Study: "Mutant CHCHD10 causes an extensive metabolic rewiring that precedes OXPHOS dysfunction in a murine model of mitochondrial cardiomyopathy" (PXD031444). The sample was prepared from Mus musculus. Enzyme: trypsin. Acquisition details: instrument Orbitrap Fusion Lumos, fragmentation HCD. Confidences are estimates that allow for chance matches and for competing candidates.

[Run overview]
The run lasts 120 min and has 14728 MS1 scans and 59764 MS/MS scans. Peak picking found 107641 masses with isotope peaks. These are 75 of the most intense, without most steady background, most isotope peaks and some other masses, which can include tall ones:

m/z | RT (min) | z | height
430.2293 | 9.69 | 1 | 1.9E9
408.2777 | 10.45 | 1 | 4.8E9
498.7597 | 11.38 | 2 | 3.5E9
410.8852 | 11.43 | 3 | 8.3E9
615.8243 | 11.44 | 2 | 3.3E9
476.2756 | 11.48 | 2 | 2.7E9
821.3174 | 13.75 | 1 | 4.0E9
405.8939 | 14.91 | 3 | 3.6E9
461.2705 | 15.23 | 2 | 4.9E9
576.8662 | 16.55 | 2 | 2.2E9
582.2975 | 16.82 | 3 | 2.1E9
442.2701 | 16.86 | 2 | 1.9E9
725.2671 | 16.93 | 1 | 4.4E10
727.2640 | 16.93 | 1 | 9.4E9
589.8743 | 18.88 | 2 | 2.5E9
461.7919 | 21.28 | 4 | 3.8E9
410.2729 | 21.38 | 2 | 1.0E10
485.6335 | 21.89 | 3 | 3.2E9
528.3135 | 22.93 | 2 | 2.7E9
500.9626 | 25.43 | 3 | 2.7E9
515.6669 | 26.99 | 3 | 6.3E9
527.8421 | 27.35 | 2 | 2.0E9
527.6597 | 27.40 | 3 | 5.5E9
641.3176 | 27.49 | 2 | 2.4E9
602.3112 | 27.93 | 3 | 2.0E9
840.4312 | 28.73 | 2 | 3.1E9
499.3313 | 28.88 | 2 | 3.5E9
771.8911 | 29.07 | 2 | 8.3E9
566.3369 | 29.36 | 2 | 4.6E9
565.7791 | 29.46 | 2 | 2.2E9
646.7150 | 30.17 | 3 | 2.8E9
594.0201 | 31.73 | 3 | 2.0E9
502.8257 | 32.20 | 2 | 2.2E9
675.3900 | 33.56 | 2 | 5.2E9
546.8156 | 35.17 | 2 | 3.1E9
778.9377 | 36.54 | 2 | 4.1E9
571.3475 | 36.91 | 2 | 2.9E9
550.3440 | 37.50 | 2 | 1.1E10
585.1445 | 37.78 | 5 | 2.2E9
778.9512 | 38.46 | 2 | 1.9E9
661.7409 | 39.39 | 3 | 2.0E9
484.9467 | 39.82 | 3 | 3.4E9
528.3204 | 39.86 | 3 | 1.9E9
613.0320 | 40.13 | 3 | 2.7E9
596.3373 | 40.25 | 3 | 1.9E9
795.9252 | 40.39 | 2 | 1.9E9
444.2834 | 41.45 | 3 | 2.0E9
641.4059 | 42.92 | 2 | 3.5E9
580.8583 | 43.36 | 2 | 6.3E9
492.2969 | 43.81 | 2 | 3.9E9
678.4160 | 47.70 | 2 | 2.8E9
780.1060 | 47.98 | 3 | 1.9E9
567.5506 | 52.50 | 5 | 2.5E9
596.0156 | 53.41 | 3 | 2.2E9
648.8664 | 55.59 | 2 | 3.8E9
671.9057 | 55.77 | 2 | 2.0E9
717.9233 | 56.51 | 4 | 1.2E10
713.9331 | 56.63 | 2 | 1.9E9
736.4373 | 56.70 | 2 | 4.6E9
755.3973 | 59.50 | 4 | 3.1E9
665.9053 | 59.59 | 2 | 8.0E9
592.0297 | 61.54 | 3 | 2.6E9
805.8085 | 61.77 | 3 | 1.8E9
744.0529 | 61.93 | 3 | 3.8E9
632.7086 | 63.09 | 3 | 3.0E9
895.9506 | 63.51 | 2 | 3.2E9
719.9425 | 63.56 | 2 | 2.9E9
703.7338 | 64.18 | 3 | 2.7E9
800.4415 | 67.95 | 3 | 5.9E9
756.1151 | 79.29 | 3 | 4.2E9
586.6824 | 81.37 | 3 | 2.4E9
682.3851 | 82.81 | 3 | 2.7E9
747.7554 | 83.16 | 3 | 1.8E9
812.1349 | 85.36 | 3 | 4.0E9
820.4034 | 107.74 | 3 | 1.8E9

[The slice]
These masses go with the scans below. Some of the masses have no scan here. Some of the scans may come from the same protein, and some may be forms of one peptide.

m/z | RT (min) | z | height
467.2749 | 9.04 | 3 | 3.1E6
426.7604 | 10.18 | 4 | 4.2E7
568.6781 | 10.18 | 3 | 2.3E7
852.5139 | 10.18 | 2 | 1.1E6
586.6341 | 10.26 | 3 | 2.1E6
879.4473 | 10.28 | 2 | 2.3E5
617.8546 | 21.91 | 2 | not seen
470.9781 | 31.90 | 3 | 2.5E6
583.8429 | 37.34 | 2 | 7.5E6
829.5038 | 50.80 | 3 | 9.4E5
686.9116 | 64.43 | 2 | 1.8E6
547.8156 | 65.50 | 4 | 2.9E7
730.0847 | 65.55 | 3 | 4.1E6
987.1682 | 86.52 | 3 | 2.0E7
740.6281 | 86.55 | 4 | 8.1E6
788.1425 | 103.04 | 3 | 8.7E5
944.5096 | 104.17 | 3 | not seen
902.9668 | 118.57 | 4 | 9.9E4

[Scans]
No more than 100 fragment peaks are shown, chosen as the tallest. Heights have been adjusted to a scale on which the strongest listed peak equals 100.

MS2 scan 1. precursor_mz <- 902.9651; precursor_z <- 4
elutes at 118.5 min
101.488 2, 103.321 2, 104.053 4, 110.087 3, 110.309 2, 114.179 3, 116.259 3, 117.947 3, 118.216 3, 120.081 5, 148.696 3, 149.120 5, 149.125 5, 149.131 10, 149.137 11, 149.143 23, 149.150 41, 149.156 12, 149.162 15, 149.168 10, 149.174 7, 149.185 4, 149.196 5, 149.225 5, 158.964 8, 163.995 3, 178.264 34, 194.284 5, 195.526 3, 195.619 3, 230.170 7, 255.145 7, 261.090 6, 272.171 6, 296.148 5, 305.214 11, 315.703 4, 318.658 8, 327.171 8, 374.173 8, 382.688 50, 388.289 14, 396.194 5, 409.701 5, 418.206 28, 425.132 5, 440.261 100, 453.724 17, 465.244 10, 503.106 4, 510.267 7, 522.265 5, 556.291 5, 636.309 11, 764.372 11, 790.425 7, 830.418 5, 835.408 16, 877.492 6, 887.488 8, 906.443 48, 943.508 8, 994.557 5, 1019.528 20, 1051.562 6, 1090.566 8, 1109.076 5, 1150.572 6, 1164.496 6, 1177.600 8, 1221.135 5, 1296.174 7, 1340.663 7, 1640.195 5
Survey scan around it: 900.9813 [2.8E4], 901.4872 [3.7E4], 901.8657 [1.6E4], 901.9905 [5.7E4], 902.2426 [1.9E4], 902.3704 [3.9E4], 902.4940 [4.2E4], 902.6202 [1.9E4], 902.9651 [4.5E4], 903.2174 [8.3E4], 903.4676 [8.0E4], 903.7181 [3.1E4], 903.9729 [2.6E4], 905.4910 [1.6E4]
Assignment: [TMTpro]-C[Carbamidomethyl]GNQAAIMELDDTLK[TMTpro]YSFLQFDPAPR (99%)
Ion assignments: 272.171 is y2, 440.261 is y4, 830.418 is y7, 943.508 is y8, 1090.566 is y9, 1177.600 is y10, 1340.663 is y11, 1051.562 is y15++, 1109.076 is y16++, 465.244 is b1, 522.265 is b2, 636.309 is b3, 764.372 is b4, 835.408 is b5, 906.443 is b6, 1019.528 is b7, 1150.572 is b8, 255.145 is y2-NH3, 1221.135 is y18-H2O++, 374.173 is IME internal, 104.053 is M immonium, 120.081 is F immonium, 305.214 is tag ion

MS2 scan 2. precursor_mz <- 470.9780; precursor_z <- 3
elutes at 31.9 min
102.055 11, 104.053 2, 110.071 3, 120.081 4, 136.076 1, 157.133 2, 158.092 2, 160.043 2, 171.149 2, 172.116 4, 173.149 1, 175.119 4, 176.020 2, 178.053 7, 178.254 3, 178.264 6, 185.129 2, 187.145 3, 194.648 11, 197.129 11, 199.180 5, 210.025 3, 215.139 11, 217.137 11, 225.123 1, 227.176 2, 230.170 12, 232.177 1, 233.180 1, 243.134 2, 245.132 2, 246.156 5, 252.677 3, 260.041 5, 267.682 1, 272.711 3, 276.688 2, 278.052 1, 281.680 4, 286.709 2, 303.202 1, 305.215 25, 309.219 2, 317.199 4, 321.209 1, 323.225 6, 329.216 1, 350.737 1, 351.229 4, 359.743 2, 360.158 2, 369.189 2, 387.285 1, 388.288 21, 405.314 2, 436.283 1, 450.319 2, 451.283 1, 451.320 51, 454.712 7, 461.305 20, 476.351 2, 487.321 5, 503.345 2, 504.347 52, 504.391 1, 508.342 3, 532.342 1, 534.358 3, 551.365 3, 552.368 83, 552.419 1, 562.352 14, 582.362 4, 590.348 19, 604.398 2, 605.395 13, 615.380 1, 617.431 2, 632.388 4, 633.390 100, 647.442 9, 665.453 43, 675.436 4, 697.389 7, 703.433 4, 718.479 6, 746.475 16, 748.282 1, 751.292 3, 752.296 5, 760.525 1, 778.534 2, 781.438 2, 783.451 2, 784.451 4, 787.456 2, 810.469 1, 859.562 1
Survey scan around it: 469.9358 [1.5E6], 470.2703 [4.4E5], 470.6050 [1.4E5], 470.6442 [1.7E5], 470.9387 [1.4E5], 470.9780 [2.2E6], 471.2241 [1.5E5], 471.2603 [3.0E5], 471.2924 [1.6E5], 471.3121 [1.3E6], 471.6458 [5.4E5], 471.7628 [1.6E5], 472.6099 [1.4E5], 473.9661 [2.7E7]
Assignment: AK[TMTpro]EILTK[TMTpro] (65%); alternatively AK[TMTpro]ELLTK[TMTpro] (25%)
The I/L forms fit the peaks equally well.
Ion assignments (best match): 451.320 is y1, 552.368 is y2, 276.688 is y2++, 665.453 is y3, 778.534 is y4, 504.347 is b2, 252.677 is b2++, 633.390 is b3, 317.199 is b3++, 746.475 is b4, 859.562 is b5, 534.358 is y2-H2O, 267.682 is y2-H2O++, 647.442 is y3-H2O, 760.525 is y4-H2O, 487.321 is b2-NH3, 615.380 is b3-H2O, 476.351 is a2, 605.395 is a3, 718.479 is a4, 187.145 is LT-CO internal, 197.129 is LT-H2O internal, 199.180 is IL-CO internal, 215.139 is LT internal, 225.123 is EI-H2O internal, 227.176 is IL internal, 243.134 is EI internal, 562.352 is K[TMTpro]E internal, 675.436 is K[TMTpro]EI internal, 102.055 is E immonium, 305.215 is tag ion

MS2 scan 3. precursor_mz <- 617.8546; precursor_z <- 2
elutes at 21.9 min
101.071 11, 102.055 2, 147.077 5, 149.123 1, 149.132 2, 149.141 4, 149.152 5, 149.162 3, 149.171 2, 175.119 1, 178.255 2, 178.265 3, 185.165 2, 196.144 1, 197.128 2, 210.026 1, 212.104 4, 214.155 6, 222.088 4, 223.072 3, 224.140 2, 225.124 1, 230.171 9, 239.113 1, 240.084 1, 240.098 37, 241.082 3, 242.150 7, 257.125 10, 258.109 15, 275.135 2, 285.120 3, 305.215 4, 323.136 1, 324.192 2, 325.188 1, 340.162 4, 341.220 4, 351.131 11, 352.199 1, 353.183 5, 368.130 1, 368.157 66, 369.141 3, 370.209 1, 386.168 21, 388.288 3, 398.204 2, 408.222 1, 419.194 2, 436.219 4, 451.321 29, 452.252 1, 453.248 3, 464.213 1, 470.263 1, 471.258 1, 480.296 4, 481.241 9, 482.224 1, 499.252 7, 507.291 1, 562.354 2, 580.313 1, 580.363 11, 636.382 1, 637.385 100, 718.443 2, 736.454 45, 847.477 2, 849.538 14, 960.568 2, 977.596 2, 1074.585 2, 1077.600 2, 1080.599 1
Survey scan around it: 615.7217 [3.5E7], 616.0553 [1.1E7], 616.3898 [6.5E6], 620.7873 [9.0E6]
Assignment: EQQLVGEK[TMTpro] (99%)
Ion assignments: 451.321 is y1, 580.363 is y2, 637.385 is y3, 736.454 is y4, 849.538 is y5, 977.596 is y6, 258.109 is b2, 386.168 is b3, 499.252 is b4, 562.354 is y2-H2O, 718.443 is y4-H2O, 960.568 is y6-NH3, 480.296 is y6-H2O++, 240.098 is b2-H2O, 241.082 is b2-NH3, 368.157 is b3-H2O, 369.141 is b3-NH3, 481.241 is b4-H2O, 482.224 is b4-NH3, 580.313 is b5-H2O, 102.055 is a1, 471.258 is a4, 214.155 is QL-CO internal, 242.150 is QL internal, 257.125 is QQ internal, 341.220 is QLV internal, 370.209 is QQL internal, 101.071 is Q immonium, 305.215 is tag ion

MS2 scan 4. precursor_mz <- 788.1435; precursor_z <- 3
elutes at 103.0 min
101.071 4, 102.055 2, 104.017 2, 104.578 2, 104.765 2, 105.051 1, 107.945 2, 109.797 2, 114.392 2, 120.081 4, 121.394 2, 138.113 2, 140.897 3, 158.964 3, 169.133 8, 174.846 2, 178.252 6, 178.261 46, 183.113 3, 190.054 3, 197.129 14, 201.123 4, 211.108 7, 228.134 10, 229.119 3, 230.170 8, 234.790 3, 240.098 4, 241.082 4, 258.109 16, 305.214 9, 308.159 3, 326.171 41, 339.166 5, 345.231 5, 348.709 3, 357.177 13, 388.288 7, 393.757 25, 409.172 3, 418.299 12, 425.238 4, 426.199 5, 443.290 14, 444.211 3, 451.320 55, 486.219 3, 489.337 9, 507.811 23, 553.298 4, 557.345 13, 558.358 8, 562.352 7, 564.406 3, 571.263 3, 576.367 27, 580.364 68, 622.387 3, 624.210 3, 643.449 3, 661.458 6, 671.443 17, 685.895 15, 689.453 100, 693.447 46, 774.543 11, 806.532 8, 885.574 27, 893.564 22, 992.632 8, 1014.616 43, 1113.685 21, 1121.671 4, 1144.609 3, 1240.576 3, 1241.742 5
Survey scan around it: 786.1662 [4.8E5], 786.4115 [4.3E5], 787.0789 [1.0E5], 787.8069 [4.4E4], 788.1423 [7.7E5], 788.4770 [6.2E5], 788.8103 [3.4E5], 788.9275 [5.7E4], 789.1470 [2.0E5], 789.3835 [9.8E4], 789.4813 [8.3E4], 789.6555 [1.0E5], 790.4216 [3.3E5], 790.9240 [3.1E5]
Assignment: [TMTpro]-IASLPVEVQEVSLLEK[TMTpro] (99%)
Ion assignments: 451.320 is y1, 580.364 is y2, 693.447 is y3, 806.532 is y4, 893.564 is y5, 992.632 is y6, 1121.671 is y7, 418.299 is b1, 489.337 is b2, 576.367 is b3, 689.453 is b4, 885.574 is b6, 1014.616 is b7, 1113.685 is b8, 1241.742 is b9, 562.352 is y2-H2O, 558.358 is b3-H2O, 671.443 is b4-H2O, 661.458 is a4, 169.133 is PV-CO internal, 183.113 is SL-H2O internal, 197.129 is PV internal, 201.123 is SL internal, 211.108 is VE-H2O internal, 228.134 is VQ internal, 229.119 is VE internal, 240.098 is QE-H2O internal, 258.109 is QE internal, 308.159 is PVE-H2O internal, 326.171 is PVE internal, 339.166 is EVQ-H2O internal, 357.177 is EVQ internal, 425.238 is PVEV internal, 444.211 is QEVS internal, 486.219 is EVQE internal, 553.298 is PVEVQ internal, 101.071 is Q immonium, 102.055 is E immonium, 305.214 is tag ion

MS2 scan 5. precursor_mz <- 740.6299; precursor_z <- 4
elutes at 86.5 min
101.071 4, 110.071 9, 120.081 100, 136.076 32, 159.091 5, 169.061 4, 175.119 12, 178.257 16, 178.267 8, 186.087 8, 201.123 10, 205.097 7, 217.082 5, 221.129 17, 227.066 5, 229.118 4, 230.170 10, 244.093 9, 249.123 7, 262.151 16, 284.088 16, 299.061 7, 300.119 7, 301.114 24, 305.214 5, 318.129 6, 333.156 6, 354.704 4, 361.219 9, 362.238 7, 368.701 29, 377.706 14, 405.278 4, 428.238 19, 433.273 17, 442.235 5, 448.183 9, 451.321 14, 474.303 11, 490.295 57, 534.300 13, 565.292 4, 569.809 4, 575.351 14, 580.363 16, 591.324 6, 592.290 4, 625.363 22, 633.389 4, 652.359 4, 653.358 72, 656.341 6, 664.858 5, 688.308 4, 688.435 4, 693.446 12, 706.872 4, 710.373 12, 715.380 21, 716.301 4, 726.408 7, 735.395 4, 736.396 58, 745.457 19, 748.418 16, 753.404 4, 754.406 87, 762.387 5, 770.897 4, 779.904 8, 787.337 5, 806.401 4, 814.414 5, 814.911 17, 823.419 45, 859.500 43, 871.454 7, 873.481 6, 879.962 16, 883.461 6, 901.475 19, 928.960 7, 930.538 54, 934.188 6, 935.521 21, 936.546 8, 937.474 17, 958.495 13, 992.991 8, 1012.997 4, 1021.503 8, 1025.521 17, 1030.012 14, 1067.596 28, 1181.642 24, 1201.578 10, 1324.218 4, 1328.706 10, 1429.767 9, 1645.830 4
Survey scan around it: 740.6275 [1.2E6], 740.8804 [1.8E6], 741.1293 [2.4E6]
Assignment: [TMTpro]-GAGYTFGQDISETFNHANGLTLVSR (99%)
Ion assignments: 175.119 is y1, 262.151 is y2, 361.219 is y3, 474.303 is y4, 575.351 is y5, 688.435 is y6, 745.457 is y7, 859.500 is y8, 930.538 is y9, 1067.596 is y10, 534.300 is y10++, 1181.642 is y11, 591.324 is y11++, 1328.706 is y12, 664.858 is y12++, 1429.767 is y13, 715.380 is y13++, 779.904 is y14++, 1645.830 is y15, 823.419 is y15++, 879.962 is y16++, 937.474 is y17++, 1030.012 is y19++, 362.238 is b1, 433.273 is b2, 490.295 is b3, 653.358 is b4, 754.406 is b5, 901.475 is b6, 958.495 is b7, 1201.578 is b9, 656.341 is y12-NH3++, 706.872 is y13-NH3++, 770.897 is y14-H2O++, 814.414 is y15-H2O++, 814.911 is y15-NH3++, 871.454 is y16-NH3++, 928.960 is y17-NH3++, 992.991 is y18-NH3++, 1021.503 is y19-NH3++, 736.396 is b5-H2O, 883.461 is b6-H2O, 405.278 is a2, 625.363 is a4, 726.408 is a5, 873.481 is a6, 186.087 is GQ internal, 201.123 is IS internal, 205.097 is FG internal, 217.082 is SE internal, 221.129 is TF-CO internal, 229.118 is DI internal, 244.093 is QD internal, 249.123 is TF internal, 300.119 is SET-H2O internal, 301.114 is GQD internal, 318.129 is SET internal, 333.156 is FGQ internal, 448.183 is FGQD internal, 101.071 is Q immonium, 110.071 is H immonium, 120.081 is F immonium, 136.076 is Y immonium, 305.214 is tag ion

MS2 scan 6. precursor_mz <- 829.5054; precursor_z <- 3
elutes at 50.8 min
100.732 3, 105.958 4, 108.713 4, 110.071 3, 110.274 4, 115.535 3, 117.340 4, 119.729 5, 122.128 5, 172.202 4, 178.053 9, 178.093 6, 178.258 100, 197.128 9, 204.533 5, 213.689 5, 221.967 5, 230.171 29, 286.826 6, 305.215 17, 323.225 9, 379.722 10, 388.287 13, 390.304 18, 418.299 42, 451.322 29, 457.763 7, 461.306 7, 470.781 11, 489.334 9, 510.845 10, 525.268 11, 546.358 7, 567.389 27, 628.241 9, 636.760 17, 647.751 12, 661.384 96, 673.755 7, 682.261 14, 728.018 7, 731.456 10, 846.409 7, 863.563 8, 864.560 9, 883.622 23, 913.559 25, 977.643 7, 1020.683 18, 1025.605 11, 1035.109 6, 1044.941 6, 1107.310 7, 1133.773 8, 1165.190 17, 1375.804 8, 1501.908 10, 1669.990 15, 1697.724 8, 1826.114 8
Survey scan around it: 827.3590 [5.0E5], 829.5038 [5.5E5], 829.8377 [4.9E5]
Assignment: [TMTpro]-LAGDPAPVVNDIHK[TMTpro]K[TMTpro] (99%)
Ion assignments: 451.322 is y1, 883.622 is y2, 1020.683 is y3, 510.845 is y3++, 1133.773 is y4, 567.389 is y4++, 731.456 is y7++, 1826.114 is y11, 913.559 is y11++, 1035.109 is y14++, 418.299 is b1, 489.334 is b2, 546.358 is b3, 661.384 is b4, 1025.605 is b8, 390.304 is a1, 197.128 is PV internal, 525.268 is PVVND internal, 110.071 is H immonium, 305.215 is tag ion

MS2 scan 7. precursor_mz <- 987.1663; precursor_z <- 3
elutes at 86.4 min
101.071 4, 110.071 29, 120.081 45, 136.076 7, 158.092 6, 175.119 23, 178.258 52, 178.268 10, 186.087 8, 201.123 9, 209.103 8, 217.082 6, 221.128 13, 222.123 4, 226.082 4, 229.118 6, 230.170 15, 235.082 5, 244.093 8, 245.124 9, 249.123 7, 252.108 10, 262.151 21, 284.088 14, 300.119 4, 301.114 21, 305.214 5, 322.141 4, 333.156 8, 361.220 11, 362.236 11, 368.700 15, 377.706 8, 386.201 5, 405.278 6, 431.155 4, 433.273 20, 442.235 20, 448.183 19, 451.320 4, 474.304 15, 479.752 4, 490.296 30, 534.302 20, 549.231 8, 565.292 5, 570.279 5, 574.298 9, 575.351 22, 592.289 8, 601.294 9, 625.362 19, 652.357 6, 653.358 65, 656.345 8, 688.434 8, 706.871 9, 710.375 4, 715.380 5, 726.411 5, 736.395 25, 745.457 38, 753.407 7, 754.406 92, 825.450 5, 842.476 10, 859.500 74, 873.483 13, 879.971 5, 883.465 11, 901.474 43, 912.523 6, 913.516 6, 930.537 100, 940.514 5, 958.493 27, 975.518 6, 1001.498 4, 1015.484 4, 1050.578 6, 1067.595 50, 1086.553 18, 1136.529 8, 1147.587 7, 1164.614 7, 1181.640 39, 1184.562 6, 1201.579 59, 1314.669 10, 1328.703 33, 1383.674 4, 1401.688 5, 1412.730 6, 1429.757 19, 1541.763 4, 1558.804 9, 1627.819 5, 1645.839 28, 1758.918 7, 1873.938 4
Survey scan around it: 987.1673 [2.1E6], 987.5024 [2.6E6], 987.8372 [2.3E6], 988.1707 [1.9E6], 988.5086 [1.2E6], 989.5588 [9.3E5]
Same neutral mass as scan 5, at another charge and at about the same time. The peaks in common include scan 5's y9, y10, y10++, y11, y12, y13, y13++ and y15.
Assignment: [TMTpro]-GAGYTFGQDISETFNHANGLTLVSR (99%)
Ion assignments: 175.119 is y1, 262.151 is y2, 361.220 is y3, 474.304 is y4, 575.351 is y5, 688.434 is y6, 745.457 is y7, 859.500 is y8, 930.537 is y9, 1067.595 is y10, 534.302 is y10++, 1181.640 is y11, 1328.703 is y12, 1429.757 is y13, 715.380 is y13++, 1558.804 is y14, 1645.839 is y15, 1758.918 is y16, 1873.938 is y17, 1001.498 is y18++, 362.236 is b1, 433.273 is b2, 490.296 is b3, 653.358 is b4, 754.406 is b5, 901.474 is b6, 958.493 is b7, 1086.553 is b8, 1201.579 is b9, 1314.669 is b10, 1401.688 is b11, 1015.484 is b16++, 1136.529 is b19++, 158.092 is y1-NH3, 245.124 is y2-NH3, 842.476 is y8-NH3, 912.523 is y9-H2O, 913.516 is y9-NH3, 1050.578 is y10-NH3, 1164.614 is y11-NH3, 656.345 is y12-NH3++, 1412.730 is y13-NH3, 706.871 is y13-NH3++, 1541.763 is y14-NH3, 1627.819 is y15-H2O, 736.395 is b5-H2O, 883.465 is b6-H2O, 1184.562 is b9-NH3, 405.278 is a2, 625.362 is a4, 726.411 is a5, 873.483 is a6, 186.087 is GQ internal, 201.123 is IS internal, 209.103 is HA internal, 217.082 is SE internal, 221.128 is TF-CO internal, 229.118 is DI internal, 244.093 is QD internal, 249.123 is TF internal, 252.108 is NH internal, 301.114 is GQD internal, 322.141 is GYT internal, 333.156 is FGQ internal, 386.201 is NGLT internal, 448.183 is FGQD internal, 101.071 is Q immonium, 110.071 is H immonium, 120.081 is F immonium, 136.076 is Y immonium, 305.214 is tag ion

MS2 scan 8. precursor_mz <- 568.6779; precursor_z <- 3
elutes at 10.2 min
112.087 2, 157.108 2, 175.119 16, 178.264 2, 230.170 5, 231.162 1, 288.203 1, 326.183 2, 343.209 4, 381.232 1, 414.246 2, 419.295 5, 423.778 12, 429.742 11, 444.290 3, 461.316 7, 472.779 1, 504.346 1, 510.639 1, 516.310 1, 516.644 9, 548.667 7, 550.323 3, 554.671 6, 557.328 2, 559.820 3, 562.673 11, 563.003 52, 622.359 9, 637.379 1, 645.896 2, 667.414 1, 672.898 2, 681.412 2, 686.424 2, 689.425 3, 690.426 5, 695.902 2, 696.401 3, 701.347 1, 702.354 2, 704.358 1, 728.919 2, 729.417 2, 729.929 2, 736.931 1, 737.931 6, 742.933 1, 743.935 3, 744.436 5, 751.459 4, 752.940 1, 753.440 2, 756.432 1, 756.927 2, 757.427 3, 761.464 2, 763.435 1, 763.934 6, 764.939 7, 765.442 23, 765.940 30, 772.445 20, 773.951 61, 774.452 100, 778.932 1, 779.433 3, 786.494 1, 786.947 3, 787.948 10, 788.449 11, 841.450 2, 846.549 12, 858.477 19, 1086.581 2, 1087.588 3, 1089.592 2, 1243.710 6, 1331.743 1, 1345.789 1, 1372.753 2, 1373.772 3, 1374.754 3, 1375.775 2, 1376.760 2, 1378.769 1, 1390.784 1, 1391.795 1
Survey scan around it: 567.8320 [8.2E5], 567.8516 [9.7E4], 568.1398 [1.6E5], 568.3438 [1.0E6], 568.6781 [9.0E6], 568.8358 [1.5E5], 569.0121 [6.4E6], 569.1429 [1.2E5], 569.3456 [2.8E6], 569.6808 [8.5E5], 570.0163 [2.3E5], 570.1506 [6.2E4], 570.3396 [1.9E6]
Assignment: [TMTpro]-RPQGDK[TMTpro]APAR (99%)
Ion assignments: 175.119 is y1, 343.209 is y3, 414.246 is y4, 846.549 is y5, 423.778 is y5++, 1243.710 is y9, 622.359 is y9++, 461.316 is b1, 231.162 is b1++, 686.424 is b3, 858.477 is b5, 429.742 is b5++, 645.896 is b6++, 681.412 is b7++, 157.108 is y1-H2O, 326.183 is y3-NH3, 472.779 is y6-NH3++, 841.450 is b5-NH3, 637.379 is b6-NH3++, 672.898 is b7-NH3++, 562.673 is precursor-H2O+++, 563.003 is precursor-NH3+++, 112.087 is R-NH3 immonium

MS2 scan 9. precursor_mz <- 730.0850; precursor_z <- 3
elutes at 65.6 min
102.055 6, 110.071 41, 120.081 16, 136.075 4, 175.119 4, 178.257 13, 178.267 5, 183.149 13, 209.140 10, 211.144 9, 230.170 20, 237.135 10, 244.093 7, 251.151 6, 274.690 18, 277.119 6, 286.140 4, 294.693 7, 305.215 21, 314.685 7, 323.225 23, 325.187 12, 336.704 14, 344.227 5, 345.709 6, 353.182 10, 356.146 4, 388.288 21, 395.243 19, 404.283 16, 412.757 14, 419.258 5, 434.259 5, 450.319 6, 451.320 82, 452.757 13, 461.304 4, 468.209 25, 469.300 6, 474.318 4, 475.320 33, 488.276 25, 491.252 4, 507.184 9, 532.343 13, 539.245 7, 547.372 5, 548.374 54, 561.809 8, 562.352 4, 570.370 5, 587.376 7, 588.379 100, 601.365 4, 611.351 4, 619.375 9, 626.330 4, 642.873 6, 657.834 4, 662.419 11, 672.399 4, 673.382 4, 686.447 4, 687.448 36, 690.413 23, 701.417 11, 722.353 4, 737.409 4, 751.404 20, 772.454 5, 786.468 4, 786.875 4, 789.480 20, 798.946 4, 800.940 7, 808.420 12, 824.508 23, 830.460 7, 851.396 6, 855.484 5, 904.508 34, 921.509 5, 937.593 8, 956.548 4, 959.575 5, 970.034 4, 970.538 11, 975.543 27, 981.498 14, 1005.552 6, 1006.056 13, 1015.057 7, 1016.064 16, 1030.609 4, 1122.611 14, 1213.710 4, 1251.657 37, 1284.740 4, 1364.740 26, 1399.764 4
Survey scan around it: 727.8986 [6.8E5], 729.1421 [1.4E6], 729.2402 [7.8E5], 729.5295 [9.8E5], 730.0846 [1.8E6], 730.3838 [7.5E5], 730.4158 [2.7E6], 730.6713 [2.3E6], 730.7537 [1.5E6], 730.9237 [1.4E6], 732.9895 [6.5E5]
Assignment: [TMTpro]-GGLSAVDAFEIHVHK[TMTpro] (99%)
Ion assignments: 451.320 is y1, 588.379 is y2, 294.693 is y2++, 687.448 is y3, 344.227 is y3++, 824.508 is y4, 412.757 is y4++, 937.593 is y5, 469.300 is y5++, 1213.710 is y7, 1284.740 is y8, 642.873 is y8++, 1399.764 is y9, 419.258 is b2, 532.343 is b3, 619.375 is b4, 690.413 is b5, 789.480 is b6, 904.508 is b7, 975.543 is b8, 1122.611 is b9, 1251.657 is b10, 1364.740 is b11, 751.404 is b12++, 800.940 is b13++, 570.370 is y2-H2O, 601.365 is b4-H2O, 672.399 is b5-H2O, 662.419 is a5, 209.140 is HV-CO internal, 237.135 is HV internal, 251.151 is IH internal, 277.119 is FE internal, 286.140 is AVD internal, 102.055 is E immonium, 110.071 is H immonium, 120.081 is F immonium, 305.215 is tag ion

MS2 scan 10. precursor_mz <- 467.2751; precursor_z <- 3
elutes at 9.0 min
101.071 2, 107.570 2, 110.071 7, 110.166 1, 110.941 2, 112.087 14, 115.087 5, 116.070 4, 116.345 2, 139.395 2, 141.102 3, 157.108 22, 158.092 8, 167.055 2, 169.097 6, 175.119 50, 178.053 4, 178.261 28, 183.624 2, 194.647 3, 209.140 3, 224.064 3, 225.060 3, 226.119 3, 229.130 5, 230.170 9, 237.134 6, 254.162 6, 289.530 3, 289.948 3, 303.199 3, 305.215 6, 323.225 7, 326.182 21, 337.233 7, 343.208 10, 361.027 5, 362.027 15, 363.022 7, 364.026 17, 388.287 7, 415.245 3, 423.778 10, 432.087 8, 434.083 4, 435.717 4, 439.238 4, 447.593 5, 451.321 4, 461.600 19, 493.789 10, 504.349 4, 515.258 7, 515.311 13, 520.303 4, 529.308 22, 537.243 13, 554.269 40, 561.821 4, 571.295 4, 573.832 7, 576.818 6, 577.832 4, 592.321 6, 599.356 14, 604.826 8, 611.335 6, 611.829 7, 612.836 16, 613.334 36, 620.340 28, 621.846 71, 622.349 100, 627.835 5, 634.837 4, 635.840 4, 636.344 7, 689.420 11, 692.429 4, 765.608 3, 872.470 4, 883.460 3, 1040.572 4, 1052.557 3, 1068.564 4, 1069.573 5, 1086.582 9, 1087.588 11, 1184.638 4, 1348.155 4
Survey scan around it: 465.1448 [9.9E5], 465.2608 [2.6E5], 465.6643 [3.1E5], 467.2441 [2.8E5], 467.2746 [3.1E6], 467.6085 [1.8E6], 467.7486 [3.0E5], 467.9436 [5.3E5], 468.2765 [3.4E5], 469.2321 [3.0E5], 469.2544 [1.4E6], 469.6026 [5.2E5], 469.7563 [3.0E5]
Relative to scan 8, the neutral mass is about 304.21 Da lighter. Recurring here: that scan's y1, y3 and y5++. Shifted by that mass, divided by the ion's charge: scan 8's b5 to 554.269, b6++ to 493.789, b7++ to 529.308.
Assignment: RPQGDK[TMTpro]APAR (99%)
Ion assignments: 175.119 is y1, 343.208 is y3, 423.778 is y5++, 573.832 is y8++, 254.162 is b2, 439.238 is b4, 554.269 is b5, 493.789 is b6++, 529.308 is b7++, 577.832 is b8++, 157.108 is y1-H2O, 158.092 is y1-NH3, 229.130 is y2-NH3, 326.182 is y3-NH3, 237.134 is b2-NH3, 537.243 is b5-NH3, 1040.572 is b7-NH3, 520.303 is b7-H2O++, 461.600 is precursor-NH3+++, 101.071 is Q immonium, 112.087 is R-NH3 immonium, 305.215 is tag ion

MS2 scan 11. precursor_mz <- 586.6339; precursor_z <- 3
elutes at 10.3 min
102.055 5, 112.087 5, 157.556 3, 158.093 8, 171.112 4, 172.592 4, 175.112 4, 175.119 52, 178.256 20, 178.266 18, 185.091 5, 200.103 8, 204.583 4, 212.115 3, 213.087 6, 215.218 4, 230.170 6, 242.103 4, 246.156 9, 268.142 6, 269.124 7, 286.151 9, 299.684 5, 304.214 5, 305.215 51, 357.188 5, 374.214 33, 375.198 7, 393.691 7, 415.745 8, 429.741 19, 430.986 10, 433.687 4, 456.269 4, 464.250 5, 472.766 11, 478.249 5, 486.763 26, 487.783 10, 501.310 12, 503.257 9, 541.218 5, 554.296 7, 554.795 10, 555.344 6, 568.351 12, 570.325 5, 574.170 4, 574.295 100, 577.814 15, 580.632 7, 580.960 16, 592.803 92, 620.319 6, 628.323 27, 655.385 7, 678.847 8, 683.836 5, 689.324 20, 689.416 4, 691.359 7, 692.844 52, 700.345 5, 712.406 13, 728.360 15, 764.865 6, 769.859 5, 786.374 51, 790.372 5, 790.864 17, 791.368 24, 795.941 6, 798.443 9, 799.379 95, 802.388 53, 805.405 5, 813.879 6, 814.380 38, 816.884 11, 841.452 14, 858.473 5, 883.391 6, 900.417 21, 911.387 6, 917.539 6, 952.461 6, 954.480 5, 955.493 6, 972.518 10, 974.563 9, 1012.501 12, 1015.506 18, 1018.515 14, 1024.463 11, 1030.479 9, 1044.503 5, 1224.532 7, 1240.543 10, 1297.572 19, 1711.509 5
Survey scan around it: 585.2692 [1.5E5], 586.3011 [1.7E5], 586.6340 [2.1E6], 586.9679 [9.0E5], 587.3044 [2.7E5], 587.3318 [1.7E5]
Assignment: [TMTpro]-RGPGGENPDAEAQR (99%)
Ion assignments: 175.119 is y1, 374.214 is y3, 503.257 is y4, 574.295 is y5, 689.324 is y6, 786.374 is y7, 393.691 is y7++, 900.417 is y8, 1297.572 is y13, 858.473 is b6, 429.741 is b6++, 972.518 is b7, 486.763 is b7++, 592.803 is b9++, 628.323 is b10++, 692.844 is b11++, 728.360 is b12++, 158.093 is y1-NH3, 286.151 is y2-NH3, 357.188 is y3-NH3, 883.391 is y8-NH3, 501.310 is b2-NH3, 299.684 is b3-NH3++, 655.385 is b4-NH3, 712.406 is b5-NH3, 841.452 is b6-NH3, 955.493 is b7-NH3, 478.249 is b7-NH3++, 683.836 is b11-H2O++, 580.632 is precursor-H2O+++, 580.960 is precursor-NH3+++, 185.091 is PD-CO internal, 200.103 is AQ internal, 213.087 is PD internal, 269.124 is GPGG internal, 102.055 is E immonium, 112.087 is R-NH3 immonium, 305.215 is tag ion

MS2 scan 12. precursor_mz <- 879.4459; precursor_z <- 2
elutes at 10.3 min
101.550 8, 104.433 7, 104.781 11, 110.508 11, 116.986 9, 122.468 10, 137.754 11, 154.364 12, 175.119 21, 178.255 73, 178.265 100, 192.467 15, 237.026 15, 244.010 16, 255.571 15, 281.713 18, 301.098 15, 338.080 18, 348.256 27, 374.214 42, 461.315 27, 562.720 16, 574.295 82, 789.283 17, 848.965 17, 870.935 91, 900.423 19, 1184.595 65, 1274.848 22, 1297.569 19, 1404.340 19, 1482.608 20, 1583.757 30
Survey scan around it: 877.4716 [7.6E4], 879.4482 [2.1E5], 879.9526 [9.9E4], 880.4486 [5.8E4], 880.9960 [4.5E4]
Same neutral mass as scan 11, at another charge and at about the same time. The peaks in common include scan 11's y1, y3, y5, y8 and y13.
Assignment: [TMTpro]-RGPGGENPDAEAQR (90%)
Ion assignments: 175.119 is y1, 374.214 is y3, 574.295 is y5, 900.423 is y8, 1297.569 is y13, 461.315 is b1, 1184.595 is b9, 1583.757 is b13, 870.935 is precursor-NH3++

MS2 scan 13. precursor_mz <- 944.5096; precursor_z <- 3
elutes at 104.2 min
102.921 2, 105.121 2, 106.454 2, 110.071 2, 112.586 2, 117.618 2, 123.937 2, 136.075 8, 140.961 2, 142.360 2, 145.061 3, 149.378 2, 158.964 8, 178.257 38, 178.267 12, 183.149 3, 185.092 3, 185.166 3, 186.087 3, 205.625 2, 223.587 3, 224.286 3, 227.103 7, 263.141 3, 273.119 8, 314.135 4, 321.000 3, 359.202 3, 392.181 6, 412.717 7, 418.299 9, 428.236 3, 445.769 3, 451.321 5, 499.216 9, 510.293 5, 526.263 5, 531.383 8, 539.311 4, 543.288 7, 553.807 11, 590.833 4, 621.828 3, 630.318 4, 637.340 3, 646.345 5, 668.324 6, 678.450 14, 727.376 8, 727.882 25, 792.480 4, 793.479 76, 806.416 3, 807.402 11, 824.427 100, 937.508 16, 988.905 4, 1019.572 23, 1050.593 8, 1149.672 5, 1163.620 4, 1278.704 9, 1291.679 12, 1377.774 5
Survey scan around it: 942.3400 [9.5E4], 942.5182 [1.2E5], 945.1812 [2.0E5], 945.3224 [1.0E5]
Assignment: [TMTpro]-LLFDPESGQYVEVLLPPSPSPSR (99%)
Ion assignments: 359.202 is y3, 543.288 is y5, 630.318 is y6, 727.376 is y7, 824.427 is y8, 412.717 is y8++, 937.508 is y9, 1050.593 is y10, 1149.672 is y11, 1278.704 is y12, 1377.774 is y13, 418.299 is b1, 531.383 is b2, 678.450 is b3, 793.479 is b4, 1019.572 is b6, 1163.620 is b8, 1291.679 is b9, 526.263 is y5-NH3, 263.141 is y5-H2O++, 806.416 is y8-H2O, 807.402 is y8-NH3, 145.061 is SG internal, 185.092 is PS internal, 186.087 is GQ internal, 227.103 is PE internal, 273.119 is SGQ internal, 314.135 is PES internal, 392.181 is YVE internal, 499.216 is PESGQ internal, 136.075 is Y immonium

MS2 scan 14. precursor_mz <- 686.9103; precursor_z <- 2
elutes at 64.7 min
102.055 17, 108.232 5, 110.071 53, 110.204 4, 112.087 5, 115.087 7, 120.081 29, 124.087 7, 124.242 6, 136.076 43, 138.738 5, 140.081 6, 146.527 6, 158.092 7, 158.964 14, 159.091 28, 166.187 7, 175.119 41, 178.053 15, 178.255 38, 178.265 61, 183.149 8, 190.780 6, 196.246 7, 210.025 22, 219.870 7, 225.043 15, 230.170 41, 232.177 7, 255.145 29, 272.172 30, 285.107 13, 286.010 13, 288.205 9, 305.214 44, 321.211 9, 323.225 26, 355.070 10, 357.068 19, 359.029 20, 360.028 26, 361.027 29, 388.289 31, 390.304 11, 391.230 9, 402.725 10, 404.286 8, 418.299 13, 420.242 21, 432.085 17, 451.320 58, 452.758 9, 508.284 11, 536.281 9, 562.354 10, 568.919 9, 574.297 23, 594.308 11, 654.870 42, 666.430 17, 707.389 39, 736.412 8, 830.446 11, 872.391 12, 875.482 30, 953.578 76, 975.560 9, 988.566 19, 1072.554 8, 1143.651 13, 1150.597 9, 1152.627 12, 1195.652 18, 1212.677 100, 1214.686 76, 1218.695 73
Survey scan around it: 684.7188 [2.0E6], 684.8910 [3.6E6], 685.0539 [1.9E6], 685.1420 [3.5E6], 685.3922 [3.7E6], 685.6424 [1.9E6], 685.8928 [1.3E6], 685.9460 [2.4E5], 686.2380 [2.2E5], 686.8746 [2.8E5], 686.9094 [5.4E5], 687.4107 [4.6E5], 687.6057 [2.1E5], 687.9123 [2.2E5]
Assignment: [TMTpro]-DSSLPALLPR (99%)
Ion assignments: 175.119 is y1, 272.172 is y2, 666.430 is y6, 953.578 is y9, 420.242 is b1, 594.308 is b3, 707.389 is b4, 875.482 is b6, 988.566 is b7, 158.092 is y1-NH3, 255.145 is y2-NH3, 112.087 is R-NH3 immonium, 305.214 is tag ion

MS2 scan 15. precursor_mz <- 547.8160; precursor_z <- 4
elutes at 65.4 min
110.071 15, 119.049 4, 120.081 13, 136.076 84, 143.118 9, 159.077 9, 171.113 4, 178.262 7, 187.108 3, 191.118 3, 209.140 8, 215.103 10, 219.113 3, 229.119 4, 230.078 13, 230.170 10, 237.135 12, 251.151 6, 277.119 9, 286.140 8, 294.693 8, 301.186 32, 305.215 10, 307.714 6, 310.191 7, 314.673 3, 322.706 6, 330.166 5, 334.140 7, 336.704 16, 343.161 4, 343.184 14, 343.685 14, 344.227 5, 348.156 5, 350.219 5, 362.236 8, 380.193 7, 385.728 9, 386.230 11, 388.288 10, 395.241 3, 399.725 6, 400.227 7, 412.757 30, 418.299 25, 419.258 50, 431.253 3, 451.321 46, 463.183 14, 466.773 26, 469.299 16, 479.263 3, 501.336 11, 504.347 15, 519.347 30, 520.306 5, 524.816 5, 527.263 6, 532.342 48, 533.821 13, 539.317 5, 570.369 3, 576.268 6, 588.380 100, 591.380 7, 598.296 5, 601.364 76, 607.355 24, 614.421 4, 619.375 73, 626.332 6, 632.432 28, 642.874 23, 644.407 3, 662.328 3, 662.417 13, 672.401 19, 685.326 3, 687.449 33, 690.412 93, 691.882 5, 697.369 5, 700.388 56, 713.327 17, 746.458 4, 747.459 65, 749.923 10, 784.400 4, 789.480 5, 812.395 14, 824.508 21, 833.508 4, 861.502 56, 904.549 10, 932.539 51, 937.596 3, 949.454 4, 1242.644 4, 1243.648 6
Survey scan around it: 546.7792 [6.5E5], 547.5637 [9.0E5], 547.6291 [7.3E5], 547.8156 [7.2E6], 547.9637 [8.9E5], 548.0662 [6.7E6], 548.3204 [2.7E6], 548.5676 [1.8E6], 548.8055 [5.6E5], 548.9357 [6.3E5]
Same neutral mass as scan 9, in a different charge state and at about the same time. Shared peaks include that scan's y2++, y3, y3++, y4, y4++, y5, y5++ and y8++.
Assignment: [TMTpro]-GGLSAVDAFEIHVHK[TMTpro] (99%)
Ion assignments: 451.321 is y1, 588.380 is y2, 294.693 is y2++, 687.449 is y3, 344.227 is y3++, 824.508 is y4, 412.757 is y4++, 937.596 is y5, 469.299 is y5++, 533.821 is y6++, 607.355 is y7++, 642.874 is y8++, 700.388 is y9++, 749.923 is y10++, 362.236 is b1, 419.258 is b2, 532.342 is b3, 619.375 is b4, 690.412 is b5, 789.480 is b6, 570.369 is y2-H2O, 524.816 is y6-H2O++, 601.364 is b4-H2O, 672.401 is b5-H2O, 504.347 is a3, 591.380 is a4, 662.417 is a5, 143.118 is GL-CO internal, 159.077 is SA internal, 171.113 is GL internal, 187.108 is VD-CO internal, 191.118 is AF-CO internal, 209.140 is HV-CO internal, 215.103 is VD internal, 219.113 is AF internal, 237.135 is HV internal, 251.151 is IH internal, 277.119 is FE internal, 286.140 is AVD internal, 334.140 is DAF internal, 348.156 is AFE internal, 350.219 is IHV internal, 380.193 is EIH internal, 463.183 is DAFE internal, 479.263 is EIHV internal, 527.263 is FEIH internal, 110.071 is H immonium, 120.081 is F immonium, 305.215 is tag ion

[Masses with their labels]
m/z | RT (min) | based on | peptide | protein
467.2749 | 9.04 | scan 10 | RPQGDK[TMTpro]APAR | Dag1
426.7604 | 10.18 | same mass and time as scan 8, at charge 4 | [TMTpro]-RPQGDK[TMTpro]APAR | Dag1
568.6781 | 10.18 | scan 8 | [TMTpro]-RPQGDK[TMTpro]APAR | Dag1
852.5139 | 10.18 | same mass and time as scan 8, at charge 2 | [TMTpro]-RPQGDK[TMTpro]APAR | Dag1
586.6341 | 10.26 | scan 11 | [TMTpro]-RGPGGENPDAEAQR | Prob1
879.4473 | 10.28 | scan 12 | [TMTpro]-RGPGGENPDAEAQR | Prob1
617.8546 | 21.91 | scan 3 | EQQLVGEK[TMTpro] | Dag1
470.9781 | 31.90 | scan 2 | AK[TMTpro]EILTK[TMTpro] (I or L uncertain) | Ppp2cb (or a close relative)
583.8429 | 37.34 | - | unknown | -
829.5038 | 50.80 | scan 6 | [TMTpro]-LAGDPAPVVNDIHK[TMTpro]K[TMTpro] | Dag1
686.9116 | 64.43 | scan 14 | [TMTpro]-DSSLPALLPR | Prob1
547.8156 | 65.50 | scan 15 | [TMTpro]-GGLSAVDAFEIHVHK[TMTpro] | Dag1
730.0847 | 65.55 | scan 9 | [TMTpro]-GGLSAVDAFEIHVHK[TMTpro] | Dag1
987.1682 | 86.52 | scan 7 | [TMTpro]-GAGYTFGQDISETFNHANGLTLVSR | Ppp2cb (or a close relative)
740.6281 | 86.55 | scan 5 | [TMTpro]-GAGYTFGQDISETFNHANGLTLVSR | Ppp2cb (or a close relative)
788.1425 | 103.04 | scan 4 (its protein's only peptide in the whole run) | [TMTpro]-IASLPVEVQEVSLLEK[TMTpro] | Rprd1a (rests on one peptide)
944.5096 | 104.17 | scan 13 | [TMTpro]-LLFDPESGQYVEVLLPPSPSPSR | Prob1
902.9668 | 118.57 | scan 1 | [TMTpro]-C[Carbamidomethyl]GNQAAIMELDDTLK[TMTpro]YSFLQFDPAPR | Ppp2cb (or a close relative)

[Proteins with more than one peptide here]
- Scans 1, 2, 5 and 7: 3 peptides of Serine/threonine-protein phosphatase 2A catalytic subunit beta isoform (Ppp2cb, P62715). These scans cover residues 35-41, 215-239 and 269-294 of its 309 residues. Each could also come from a close relative.
- Scans 3, 6, 8, 9, 10 and 15: 4 peptides of Dystroglycan 1 (Dag1, Q62165). These scans cover residues 540-547, 581-605 and 610-624 of its 893 residues.
- Scans 11, 12, 13 and 14: 3 peptides of Proline rich basic protein 1 (Prob1, A0A087WR45). These scans cover residues 492-501, 749-762 and 896-918 of its 1010 residues.